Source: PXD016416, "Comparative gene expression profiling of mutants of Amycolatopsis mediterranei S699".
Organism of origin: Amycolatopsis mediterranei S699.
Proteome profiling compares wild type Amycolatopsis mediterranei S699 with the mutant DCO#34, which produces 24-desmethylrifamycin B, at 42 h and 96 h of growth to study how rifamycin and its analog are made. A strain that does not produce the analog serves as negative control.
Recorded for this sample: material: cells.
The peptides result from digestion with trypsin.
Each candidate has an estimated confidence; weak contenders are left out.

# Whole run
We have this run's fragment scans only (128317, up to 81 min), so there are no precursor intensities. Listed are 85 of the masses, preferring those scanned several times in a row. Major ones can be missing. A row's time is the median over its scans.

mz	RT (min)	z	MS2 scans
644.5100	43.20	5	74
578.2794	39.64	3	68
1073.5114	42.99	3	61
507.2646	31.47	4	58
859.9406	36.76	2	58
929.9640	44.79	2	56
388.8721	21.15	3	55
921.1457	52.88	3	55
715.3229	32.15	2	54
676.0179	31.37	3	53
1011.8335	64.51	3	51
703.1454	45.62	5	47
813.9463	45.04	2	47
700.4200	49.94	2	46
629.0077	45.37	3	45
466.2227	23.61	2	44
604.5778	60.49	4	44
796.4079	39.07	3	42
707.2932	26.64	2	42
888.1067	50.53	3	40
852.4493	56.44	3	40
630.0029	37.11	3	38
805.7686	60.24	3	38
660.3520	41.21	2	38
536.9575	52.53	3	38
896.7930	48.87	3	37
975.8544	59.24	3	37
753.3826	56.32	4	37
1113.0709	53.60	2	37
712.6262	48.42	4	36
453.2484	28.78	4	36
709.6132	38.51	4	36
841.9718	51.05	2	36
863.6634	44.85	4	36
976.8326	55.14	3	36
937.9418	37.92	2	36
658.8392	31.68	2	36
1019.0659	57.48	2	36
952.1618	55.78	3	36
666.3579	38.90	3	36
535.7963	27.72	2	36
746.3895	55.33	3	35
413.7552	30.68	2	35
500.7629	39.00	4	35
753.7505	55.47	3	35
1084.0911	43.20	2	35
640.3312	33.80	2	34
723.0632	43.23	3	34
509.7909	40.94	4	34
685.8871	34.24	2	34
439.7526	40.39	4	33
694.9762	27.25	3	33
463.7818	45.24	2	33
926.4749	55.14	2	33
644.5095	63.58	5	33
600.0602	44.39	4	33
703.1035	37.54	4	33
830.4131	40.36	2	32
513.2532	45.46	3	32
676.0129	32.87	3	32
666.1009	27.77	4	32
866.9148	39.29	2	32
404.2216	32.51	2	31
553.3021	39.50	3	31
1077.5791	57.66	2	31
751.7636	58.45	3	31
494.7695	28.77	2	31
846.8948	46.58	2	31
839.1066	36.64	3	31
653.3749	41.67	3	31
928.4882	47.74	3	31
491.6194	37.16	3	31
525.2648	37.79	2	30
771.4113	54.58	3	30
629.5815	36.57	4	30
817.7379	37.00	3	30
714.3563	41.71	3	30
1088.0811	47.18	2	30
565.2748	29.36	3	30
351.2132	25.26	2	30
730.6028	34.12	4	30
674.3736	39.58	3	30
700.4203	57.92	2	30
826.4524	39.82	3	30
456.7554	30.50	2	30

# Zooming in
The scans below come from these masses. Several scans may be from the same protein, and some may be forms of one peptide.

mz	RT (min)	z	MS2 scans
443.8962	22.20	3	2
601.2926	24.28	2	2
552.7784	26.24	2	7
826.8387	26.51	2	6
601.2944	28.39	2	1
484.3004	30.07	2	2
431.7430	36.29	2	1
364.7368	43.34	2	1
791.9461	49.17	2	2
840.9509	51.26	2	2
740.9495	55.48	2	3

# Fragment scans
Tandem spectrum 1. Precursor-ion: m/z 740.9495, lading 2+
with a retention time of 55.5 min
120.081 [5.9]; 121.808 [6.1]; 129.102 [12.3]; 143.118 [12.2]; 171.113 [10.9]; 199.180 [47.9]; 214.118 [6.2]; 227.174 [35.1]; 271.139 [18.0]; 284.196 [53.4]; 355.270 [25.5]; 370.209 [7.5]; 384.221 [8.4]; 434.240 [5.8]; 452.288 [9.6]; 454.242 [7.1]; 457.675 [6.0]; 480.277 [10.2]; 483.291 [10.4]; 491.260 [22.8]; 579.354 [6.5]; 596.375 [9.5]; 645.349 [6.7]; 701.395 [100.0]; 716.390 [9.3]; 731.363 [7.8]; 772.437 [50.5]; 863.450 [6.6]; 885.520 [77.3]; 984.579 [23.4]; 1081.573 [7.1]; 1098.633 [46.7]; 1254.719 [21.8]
Peptide call: ILGVNVLAPLGWTK
Confidence: very high
Fragment annotation: 129.102 y1-H2O | 143.118 int(LG-CO) | 171.113 int(LG) | 199.180 a2 | 214.118 int(VN) | 227.174 b2 | 271.139 int(GVN) | 284.196 b3 | 370.209 int(GVNV) | 384.221 int(LGVN) | 434.240 y3 | 454.242 int(PLGW) | 480.277 b5-NH3 | 491.260 y4 | 579.354 b6-NH3 | 596.375 b6 | 701.395 y6 | 772.437 y7 | 885.520 y8 | 984.579 y9 | 1098.633 y10 | 1254.719 y12

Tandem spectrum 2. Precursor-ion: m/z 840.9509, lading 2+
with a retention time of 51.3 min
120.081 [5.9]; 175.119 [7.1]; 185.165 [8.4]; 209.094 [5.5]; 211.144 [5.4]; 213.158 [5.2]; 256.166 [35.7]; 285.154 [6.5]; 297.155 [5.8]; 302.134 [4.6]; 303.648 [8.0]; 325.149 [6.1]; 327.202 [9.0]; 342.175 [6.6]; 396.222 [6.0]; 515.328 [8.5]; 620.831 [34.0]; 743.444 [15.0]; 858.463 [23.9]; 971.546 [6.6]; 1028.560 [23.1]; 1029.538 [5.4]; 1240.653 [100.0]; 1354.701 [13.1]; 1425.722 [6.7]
Peptide call: GVVANPDGLDVENLLR
Confidence: very high
Fragment annotation: 175.119 y1 | 256.166 b3 | 285.154 int(VAN) | 327.202 b4 | 515.328 y4 | 620.831 y11^2+ | 743.444 y6 | 858.463 y7 | 971.546 y8 | 1028.560 y9 | 1240.653 y11 | 1354.701 y12 | 1425.722 y13

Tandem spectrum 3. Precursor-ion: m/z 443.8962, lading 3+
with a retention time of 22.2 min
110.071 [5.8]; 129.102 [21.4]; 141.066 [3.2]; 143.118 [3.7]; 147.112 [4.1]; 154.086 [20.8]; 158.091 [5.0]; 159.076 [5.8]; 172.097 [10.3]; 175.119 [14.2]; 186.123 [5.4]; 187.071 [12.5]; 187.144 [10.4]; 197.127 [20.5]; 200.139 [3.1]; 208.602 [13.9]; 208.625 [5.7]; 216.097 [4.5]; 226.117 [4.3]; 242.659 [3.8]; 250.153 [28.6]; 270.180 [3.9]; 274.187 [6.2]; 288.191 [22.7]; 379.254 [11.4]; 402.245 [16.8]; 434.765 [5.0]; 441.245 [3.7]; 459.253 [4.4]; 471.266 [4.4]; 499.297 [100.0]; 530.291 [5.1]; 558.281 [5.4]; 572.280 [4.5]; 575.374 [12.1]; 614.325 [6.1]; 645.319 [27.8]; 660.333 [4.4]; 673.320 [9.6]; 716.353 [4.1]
Peptide call: KAGTTADADPQVR
Confidence: very high
Fragment annotation: 141.066 int(GT-H2O) | 158.091 y1-NH3 | 159.076 int(GT) | 175.119 y1 | 187.071 int(AD) | 200.139 b2 | 226.117 int(PQ) | 250.153 y4^2+ | 274.187 y2 | 402.245 y3 | 441.245 b5-H2O | 459.253 b5 | 499.297 y4 | 530.291 b6 | 614.325 y5 | 645.319 b7 | 716.353 b8

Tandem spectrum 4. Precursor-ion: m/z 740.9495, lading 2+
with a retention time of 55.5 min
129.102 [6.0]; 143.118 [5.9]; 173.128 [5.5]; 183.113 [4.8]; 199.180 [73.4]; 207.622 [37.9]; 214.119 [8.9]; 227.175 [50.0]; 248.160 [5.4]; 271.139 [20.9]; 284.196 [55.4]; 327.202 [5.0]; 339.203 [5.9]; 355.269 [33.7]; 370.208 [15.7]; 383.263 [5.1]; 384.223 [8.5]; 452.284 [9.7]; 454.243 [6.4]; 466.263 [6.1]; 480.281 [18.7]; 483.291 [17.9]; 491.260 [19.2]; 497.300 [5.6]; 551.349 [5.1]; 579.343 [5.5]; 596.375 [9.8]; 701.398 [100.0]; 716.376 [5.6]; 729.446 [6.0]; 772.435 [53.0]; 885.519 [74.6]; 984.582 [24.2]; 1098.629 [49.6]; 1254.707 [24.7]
Same precursor as scan 1 and at about the same time. The peaks in common include scan 1's b6, y4, y6, y7, y8, y9, y10 and y12.
Peptide call: ILGVNVLAPLGWTK
Confidence: very high
Fragment annotation: 129.102 y1-H2O | 199.180 a2 | 214.119 int(VN) | 227.175 b2 | 248.160 y2 | 271.139 int(GVN) | 284.196 b3 | 327.202 int(NVL) | 339.203 int(APLG) | 355.269 a4 | 370.208 int(GVNV) | 383.263 b4 | 384.223 int(LGVN) | 454.243 int(PLGW) | 480.281 b5-NH3 | 491.260 y4 | 497.300 b5 | 579.343 b6-NH3 | 596.375 b6 | 701.398 y6 | 772.435 y7 | 885.519 y8 | 984.582 y9 | 1098.629 y10 | 1254.707 y12

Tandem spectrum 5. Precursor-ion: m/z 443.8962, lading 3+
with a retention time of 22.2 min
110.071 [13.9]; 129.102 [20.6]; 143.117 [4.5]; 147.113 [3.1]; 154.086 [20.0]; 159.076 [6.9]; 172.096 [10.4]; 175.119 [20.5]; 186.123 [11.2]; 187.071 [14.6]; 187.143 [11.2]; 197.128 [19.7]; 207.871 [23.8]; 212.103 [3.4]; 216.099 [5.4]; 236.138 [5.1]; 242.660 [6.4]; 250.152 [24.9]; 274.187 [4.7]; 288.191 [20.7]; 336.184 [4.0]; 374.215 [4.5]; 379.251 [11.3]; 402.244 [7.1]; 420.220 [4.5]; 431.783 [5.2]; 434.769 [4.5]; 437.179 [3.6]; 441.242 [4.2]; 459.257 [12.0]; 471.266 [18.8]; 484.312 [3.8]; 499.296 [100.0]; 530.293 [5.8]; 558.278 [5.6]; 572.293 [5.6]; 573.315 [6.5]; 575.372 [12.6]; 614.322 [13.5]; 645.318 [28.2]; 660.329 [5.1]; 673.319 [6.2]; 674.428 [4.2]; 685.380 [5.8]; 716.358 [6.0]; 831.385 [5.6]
Same precursor as scan 3 and at about the same time. Recurring here: that scan's b7, b8, y1, y2, y3, y4, y4^2+ and y5.
Peptide call: KAGTTADADPQVR
Confidence: very high
Fragment annotation: 159.076 int(GT) | 175.119 y1 | 187.071 int(AD) | 250.152 y4^2+ | 274.187 y2 | 402.244 y3 | 441.242 b5-H2O | 459.257 b5 | 499.296 y4 | 530.293 b6 | 614.322 y5 | 645.318 b7 | 716.358 b8 | 831.385 b9

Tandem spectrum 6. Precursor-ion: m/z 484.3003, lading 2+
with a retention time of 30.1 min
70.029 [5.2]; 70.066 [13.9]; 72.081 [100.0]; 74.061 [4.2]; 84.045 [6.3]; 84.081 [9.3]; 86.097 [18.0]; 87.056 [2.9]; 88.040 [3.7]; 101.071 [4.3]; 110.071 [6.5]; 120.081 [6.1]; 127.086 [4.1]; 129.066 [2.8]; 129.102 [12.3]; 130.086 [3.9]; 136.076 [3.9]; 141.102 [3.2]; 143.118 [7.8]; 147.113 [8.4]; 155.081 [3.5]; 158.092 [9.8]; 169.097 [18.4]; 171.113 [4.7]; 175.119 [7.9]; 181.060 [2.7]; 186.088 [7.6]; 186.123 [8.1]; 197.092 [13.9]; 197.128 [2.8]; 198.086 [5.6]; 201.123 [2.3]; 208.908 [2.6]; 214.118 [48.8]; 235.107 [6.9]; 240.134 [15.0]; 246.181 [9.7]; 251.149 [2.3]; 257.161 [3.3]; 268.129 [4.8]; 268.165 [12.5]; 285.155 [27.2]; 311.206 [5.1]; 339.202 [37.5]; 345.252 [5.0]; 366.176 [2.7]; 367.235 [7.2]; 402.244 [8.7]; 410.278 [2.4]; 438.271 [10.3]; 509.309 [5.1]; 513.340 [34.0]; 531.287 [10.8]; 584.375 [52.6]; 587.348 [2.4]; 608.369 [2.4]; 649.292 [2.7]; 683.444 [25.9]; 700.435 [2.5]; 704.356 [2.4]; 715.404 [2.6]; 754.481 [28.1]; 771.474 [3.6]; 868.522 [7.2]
Peptide call: VNAVAPAVVK
Confidence: very high
Fragment annotation: 70.066 imm. P | 72.081 imm. V | 84.081 imm. K-NH3 | 87.056 imm. N | 129.102 y1-H2O | 130.086 y1-NH3 | 141.102 int(AP-CO) | 143.118 int(AV-CO) | 147.113 y1 | 158.092 int(NA-CO) | 169.097 int(AP) | 171.113 int(AV) | 186.088 int(NA) | 186.123 a2 | 197.092 b2-NH3 | 214.118 b2 | 240.134 int(APA) | 246.181 y2 | 257.161 a3 | 268.129 b3-NH3 | 268.165 int(VAP) | 285.155 b3 | 339.202 int(AVAP) | 345.252 y3 | 367.235 int(PAVV) | 513.340 y5 | 584.375 y6 | 683.444 y7 | 754.481 y8 | 868.522 y9

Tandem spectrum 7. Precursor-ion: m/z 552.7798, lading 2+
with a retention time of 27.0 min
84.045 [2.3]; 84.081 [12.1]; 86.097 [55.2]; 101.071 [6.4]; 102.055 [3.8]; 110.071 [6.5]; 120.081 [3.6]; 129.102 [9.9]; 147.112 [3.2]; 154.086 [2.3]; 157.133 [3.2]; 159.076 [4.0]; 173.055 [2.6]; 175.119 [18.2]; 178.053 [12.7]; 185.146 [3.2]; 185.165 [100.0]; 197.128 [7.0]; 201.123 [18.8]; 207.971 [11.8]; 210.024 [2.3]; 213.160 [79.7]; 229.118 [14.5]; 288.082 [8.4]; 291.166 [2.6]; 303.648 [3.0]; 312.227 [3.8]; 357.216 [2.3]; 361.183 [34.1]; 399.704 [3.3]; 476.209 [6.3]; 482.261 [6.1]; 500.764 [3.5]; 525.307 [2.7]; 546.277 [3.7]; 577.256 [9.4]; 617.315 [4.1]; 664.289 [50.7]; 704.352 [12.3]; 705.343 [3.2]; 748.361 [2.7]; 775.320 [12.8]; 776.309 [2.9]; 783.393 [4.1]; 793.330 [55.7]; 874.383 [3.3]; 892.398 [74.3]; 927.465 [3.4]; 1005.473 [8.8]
Peptide call: VLVESTDGER
Confidence: very high
Fragment annotation: 84.045 imm. E-H2O | 86.097 imm. L/I | 102.055 imm. E | 173.055 int(DG) | 175.119 y1 | 185.165 a2 | 201.123 int(VE-CO) | 213.160 b2 | 229.118 int(VE) | 312.227 b3 | 361.183 y3 | 476.209 y4 | 577.256 y5 | 664.289 y6 | 775.320 y7-H2O | 776.309 y7-NH3 | 783.393 b8-H2O | 793.330 y7 | 874.383 y8-H2O | 892.398 y8 | 1005.473 y9

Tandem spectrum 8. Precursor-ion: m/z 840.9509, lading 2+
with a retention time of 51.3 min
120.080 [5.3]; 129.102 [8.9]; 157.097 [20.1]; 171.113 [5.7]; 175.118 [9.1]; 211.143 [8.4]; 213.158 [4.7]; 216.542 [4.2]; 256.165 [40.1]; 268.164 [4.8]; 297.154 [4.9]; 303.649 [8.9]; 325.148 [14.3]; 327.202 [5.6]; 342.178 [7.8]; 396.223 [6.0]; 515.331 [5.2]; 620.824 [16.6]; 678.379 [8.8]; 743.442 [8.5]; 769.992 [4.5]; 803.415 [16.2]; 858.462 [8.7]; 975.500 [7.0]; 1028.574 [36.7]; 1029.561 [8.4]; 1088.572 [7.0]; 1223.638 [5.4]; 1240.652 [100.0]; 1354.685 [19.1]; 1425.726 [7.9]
The same precursor as scan 2 and at about the same time. Recurring here: scan 2's y4, y6, y7, y9, y11, y11^2+, y12 and y13.
Peptide call: GVVANPDGLDVENLLR
Confidence: very high
Fragment annotation: 129.102 a2 | 157.097 b2 | 171.113 int(VA) | 175.118 y1 | 256.165 b3 | 327.202 b4 | 515.331 y4 | 620.824 y11^2+ | 743.442 y6 | 858.462 y7 | 1028.574 y9 | 1223.638 y11-NH3 | 1240.652 y11 | 1354.685 y12 | 1425.726 y13

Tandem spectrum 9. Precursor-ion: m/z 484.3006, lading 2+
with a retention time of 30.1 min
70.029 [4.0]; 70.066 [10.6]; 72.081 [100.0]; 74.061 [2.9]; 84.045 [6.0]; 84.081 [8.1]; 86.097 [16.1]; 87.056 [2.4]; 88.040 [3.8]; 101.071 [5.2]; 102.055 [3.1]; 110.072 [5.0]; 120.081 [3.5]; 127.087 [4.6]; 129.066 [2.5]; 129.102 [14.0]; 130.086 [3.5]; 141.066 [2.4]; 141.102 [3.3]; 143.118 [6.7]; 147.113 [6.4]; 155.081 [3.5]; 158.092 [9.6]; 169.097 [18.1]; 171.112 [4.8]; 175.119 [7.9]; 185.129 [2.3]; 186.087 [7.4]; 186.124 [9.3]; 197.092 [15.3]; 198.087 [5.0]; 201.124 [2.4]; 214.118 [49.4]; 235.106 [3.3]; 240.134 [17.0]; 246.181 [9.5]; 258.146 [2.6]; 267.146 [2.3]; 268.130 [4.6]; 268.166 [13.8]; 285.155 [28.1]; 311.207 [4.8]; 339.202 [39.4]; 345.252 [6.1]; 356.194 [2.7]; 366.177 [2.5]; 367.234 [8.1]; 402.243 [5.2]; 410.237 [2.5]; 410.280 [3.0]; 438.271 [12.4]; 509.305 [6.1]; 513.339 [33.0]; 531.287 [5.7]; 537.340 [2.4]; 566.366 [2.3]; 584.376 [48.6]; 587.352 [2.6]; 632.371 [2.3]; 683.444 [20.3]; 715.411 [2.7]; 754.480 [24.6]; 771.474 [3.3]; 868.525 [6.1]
Same precursor as scan 6 and at about the same time. The peaks in common include scan 6's y1, y2, y3, y5, y6, y7, y8 and y9.
Peptide call: VNAVAPAVVK
Confidence: very high
Fragment annotation: 70.066 imm. P | 72.081 imm. V | 84.081 imm. K-NH3 | 87.056 imm. N | 129.102 y1-H2O | 130.086 y1-NH3 | 141.102 int(AP-CO) | 143.118 int(AV-CO) | 147.113 y1 | 158.092 int(NA-CO) | 169.097 int(AP) | 171.112 int(AV) | 186.087 int(NA) | 186.124 a2 | 197.092 b2-NH3 | 214.118 b2 | 240.134 int(APA) | 246.181 y2 | 267.146 b3-H2O | 268.130 b3-NH3 | 268.166 int(VAP) | 285.155 b3 | 339.202 int(AVAP) | 345.252 y3 | 356.194 int(NAVA) | 367.234 int(PAVV) | 513.339 y5 | 584.376 y6 | 683.444 y7 | 754.480 y8 | 868.525 y9

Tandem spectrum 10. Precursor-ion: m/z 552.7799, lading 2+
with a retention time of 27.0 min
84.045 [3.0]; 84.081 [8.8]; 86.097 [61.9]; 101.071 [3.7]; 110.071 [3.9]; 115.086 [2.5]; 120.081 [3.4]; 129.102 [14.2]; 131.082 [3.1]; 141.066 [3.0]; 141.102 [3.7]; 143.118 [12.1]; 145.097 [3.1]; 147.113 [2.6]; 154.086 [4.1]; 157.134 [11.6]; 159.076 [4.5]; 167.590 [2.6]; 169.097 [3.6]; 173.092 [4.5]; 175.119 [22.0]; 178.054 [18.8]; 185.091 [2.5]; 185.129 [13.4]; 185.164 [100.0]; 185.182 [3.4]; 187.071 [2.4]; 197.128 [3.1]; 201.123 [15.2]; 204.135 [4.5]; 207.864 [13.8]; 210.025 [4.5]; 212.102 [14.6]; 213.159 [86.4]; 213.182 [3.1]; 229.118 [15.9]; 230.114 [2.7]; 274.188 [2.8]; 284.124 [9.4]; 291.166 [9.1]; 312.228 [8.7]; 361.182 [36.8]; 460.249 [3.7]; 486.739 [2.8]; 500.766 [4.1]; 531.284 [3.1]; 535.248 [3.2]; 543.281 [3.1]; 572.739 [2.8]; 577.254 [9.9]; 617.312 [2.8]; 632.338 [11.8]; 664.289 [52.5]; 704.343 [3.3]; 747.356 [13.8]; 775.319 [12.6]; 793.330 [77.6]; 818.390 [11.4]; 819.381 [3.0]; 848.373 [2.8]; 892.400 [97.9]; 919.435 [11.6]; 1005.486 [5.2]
The same precursor as scan 7 and at about the same time. Recurring here: scan 7's b3, y1, y3, y5, y6, y7, y8 and y9.
Peptide call: VLVESTDGER
Confidence: very high
Fragment annotation: 84.045 imm. E-H2O | 86.097 imm. L/I | 159.076 int(GE-CO) | 175.119 y1 | 185.164 a2 | 187.071 int(GE) | 201.123 int(VE-CO) | 213.159 b2 | 229.118 int(VE) | 312.228 b3 | 361.182 y3 | 577.254 y5 | 664.289 y6 | 775.319 y7-H2O | 793.330 y7 | 892.400 y8 | 1005.486 y9

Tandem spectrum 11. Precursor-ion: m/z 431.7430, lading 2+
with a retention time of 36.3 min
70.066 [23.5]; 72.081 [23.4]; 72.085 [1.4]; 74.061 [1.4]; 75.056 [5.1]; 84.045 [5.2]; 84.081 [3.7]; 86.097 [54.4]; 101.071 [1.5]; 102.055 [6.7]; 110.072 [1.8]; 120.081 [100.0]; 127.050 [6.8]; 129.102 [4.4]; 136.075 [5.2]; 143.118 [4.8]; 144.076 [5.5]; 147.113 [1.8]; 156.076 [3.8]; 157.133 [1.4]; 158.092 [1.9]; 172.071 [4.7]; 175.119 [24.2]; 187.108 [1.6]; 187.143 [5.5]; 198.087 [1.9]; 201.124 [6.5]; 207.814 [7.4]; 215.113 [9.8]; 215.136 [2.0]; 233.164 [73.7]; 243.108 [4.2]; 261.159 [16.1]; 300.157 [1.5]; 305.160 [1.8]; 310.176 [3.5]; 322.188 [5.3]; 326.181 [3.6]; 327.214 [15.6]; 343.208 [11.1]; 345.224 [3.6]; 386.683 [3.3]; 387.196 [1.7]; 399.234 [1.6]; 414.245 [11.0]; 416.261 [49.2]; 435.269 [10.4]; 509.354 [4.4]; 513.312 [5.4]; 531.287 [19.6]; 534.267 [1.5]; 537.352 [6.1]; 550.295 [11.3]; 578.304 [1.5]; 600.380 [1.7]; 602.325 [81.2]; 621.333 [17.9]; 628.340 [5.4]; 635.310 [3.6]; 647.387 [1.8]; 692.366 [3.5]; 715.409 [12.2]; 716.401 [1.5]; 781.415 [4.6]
Peptide call: FLADAGLR
Confidence: very high
Fragment annotation: 86.097 imm. L/I | 120.081 imm. F | 158.092 y1-NH3 | 175.119 y1 | 233.164 a2 | 261.159 b2 | 300.157 int(LAD) | 345.224 y3 | 399.234 y4-NH3 | 416.261 y4 | 531.287 y5 | 602.325 y6 | 715.409 y7
Likely interfering peptide: RGLPLEDVAPAR, charge 3, m/z 431.91; its peaks: 327.214 b3 | 343.208 y3 | 414.245 y4 | 513.312 y5 | 537.352 b5 | 628.340 y6 | 781.415 b7

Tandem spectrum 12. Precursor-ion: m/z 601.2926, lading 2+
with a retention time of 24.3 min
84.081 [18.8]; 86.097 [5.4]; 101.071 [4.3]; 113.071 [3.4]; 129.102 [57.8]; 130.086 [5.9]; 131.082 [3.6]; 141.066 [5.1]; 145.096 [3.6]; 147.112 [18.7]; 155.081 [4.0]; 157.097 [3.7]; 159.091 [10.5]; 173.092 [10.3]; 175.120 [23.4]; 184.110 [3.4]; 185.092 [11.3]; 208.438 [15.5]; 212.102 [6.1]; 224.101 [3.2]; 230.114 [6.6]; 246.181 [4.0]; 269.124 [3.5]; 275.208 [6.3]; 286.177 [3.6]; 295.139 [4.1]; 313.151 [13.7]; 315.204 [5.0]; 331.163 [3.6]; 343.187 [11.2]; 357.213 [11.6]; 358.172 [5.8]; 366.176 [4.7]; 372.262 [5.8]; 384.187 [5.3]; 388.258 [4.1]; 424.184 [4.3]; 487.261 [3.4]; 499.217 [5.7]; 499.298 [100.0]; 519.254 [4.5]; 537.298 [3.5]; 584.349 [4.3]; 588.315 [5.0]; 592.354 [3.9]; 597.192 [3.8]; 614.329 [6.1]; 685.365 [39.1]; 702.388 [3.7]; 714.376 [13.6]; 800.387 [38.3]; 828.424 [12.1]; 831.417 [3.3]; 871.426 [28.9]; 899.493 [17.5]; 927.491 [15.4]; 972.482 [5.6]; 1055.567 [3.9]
Compared with scan 3, this peptide measures about 128.10 Da lighter. Shared peaks include scan 3's y1, y4 and y5. Moved by the same mass: that scan's b5 to 331.163 (b4 here).
Peptide call: AGTTADADPQVR
Confidence: very high
Fragment annotation: 101.071 a2 | 145.096 int(TA-CO) | 155.081 int(TA-H2O) | 173.092 int(TA) | 175.120 y1 | 212.102 b3-H2O | 230.114 b3 | 313.151 b4-H2O | 331.163 b4 | 343.187 y6^2+ | 384.187 b5-H2O | 499.217 b6-H2O | 499.298 y4 | 614.329 y5 | 685.365 y6 | 800.387 y7 | 871.426 y8 | 972.482 y9

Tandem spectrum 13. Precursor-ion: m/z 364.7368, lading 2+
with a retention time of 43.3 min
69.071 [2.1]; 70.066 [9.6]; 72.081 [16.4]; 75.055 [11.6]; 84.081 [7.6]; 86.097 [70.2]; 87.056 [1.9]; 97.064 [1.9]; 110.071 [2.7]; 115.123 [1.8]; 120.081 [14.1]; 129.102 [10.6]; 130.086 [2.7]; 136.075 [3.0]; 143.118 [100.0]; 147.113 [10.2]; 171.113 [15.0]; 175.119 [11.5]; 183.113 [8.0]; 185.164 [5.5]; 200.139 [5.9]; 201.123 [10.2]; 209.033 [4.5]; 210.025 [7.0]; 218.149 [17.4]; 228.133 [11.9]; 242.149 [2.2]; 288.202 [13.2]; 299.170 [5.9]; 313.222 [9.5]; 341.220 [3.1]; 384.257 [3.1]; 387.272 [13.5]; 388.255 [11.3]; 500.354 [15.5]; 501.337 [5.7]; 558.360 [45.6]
Peptide call: GIGLGIAK
Confidence: very high
Fragment annotation: 84.081 imm. K-NH3 | 86.097 imm. L/I | 129.102 y1-H2O | 130.086 y1-NH3 | 143.118 a2 | 147.113 y1 | 171.113 b2 | 200.139 a3 | 201.123 y2-NH3 | 218.149 y2 | 228.133 b3 | 242.149 int(GIA) | 313.222 y3-H2O | 341.220 b4 | 388.255 y4 | 501.337 y5 | 558.360 y6

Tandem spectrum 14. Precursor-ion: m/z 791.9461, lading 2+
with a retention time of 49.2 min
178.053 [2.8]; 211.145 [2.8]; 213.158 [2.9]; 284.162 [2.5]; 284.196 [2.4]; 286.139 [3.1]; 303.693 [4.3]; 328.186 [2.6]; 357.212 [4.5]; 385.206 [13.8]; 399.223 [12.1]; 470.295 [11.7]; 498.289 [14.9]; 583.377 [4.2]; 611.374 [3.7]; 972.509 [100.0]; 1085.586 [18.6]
Peptide call: LGLDVLPTGGAAELTR
Confidence: high
Fragment annotation: 211.145 int(LP) | 213.158 int(VL) | 284.196 b3 | 286.139 int(GLD) | 328.186 int(LDV) | 385.206 int(GLDV) | 399.223 b4 | 470.295 a5 | 498.289 b5 | 583.377 a6 | 611.374 b6 | 972.509 y10 | 1085.586 y11

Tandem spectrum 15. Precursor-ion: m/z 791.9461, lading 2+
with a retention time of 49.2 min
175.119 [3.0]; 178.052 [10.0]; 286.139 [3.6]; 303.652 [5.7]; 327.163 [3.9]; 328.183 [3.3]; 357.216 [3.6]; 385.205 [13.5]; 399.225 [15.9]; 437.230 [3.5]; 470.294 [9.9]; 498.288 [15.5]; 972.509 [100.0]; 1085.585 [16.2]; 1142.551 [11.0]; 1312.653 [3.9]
Same precursor as scan 14 and at about the same time. Shared peaks include scan 14's b4, b5, y10 and y11.
Peptide call: LGLDVLPTGGAAELTR
Confidence: high
Fragment annotation: 175.119 y1 | 286.139 int(GLD) | 385.205 int(GLDV) | 399.225 b4 | 470.294 a5 | 498.288 b5 | 972.509 y10 | 1085.585 y11

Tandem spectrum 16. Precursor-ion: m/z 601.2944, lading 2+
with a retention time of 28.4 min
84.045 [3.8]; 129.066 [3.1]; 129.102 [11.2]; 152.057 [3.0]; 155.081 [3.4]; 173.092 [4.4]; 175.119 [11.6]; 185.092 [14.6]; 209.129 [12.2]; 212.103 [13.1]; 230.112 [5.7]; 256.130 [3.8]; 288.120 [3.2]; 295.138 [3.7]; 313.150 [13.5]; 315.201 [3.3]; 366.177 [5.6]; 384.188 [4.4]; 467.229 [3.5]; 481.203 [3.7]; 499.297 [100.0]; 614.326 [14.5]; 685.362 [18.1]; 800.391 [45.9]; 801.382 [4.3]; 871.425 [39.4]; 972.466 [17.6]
Same precursor as scan 12, but 4 min later. Recurring here: that scan's b3, y1, y4, y5, y6, y7, y8 and y9.
Peptide call: AGTTADADPQVR
Confidence: very high
Fragment annotation: 84.045 imm. Q-NH3 | 129.066 b2 | 155.081 int(TA-H2O) | 173.092 int(TA) | 175.119 y1 | 212.103 b3-H2O | 230.112 b3 | 288.120 int(TAD) | 313.150 b4-H2O | 384.188 b5-H2O | 499.297 y4 | 614.326 y5 | 685.362 y6 | 800.391 y7 | 871.425 y8 | 972.466 y9

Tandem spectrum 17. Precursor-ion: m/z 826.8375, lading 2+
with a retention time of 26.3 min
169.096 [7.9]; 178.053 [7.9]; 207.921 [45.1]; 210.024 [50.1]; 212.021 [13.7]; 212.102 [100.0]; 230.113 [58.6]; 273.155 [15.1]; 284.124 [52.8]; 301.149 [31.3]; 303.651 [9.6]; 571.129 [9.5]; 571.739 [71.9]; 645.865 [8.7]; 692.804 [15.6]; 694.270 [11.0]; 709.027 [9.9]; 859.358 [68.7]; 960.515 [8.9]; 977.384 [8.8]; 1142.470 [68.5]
Peptide call: unknown

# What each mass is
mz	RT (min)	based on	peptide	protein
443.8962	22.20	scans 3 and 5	KAGTTADADPQVR	Citramalate synthase (A0A9R0U727)
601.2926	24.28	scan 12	AGTTADADPQVR	Citramalate synthase (A0A9R0U727)
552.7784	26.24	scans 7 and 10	VLVESTDGER	Citramalate synthase (A0A9R0U727)
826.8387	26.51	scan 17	unknown	-
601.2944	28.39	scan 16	AGTTADADPQVR	Citramalate synthase (A0A9R0U727)
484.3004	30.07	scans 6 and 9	VNAVAPAVVK	fabG
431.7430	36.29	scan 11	FLADAGLR	Glutamate dehydrogenase (A0A9R0NSK4)
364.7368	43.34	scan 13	GIGLGIAK	fabG
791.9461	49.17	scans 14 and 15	LGLDVLPTGGAAELTR	Citramalate synthase (A0A9R0U727)
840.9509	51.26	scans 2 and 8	GVVANPDGLDVENLLR	Glutamate dehydrogenase (A0A9R0NSK4)
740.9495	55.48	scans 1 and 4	ILGVNVLAPLGWTK	fabG

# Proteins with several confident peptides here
- Scans 1, 4, 6, 9 and 13: 3 peptides of 3-ketoacyl-(Acyl-carrier-protein) reductase (fabG, A0A9R0NVY8). These scans cover residues 17-24, 110-123 and 179-188 of its 250 residues.
- Scans 2, 8 and 11: 2 peptides of Glutamate dehydrogenase (RAM_06825, A0A9R0NSK4). These scans cover residues 206-213 and 222-237 of its 390 residues.
- Scans 3, 5, 7, 10, 12, 14, 15 and 16: 4 peptides of Citramalate synthase (RAM_08620, A0A9R0U727). These scans cover residues 91-103, 268-283 and 494-503 of its 534 residues.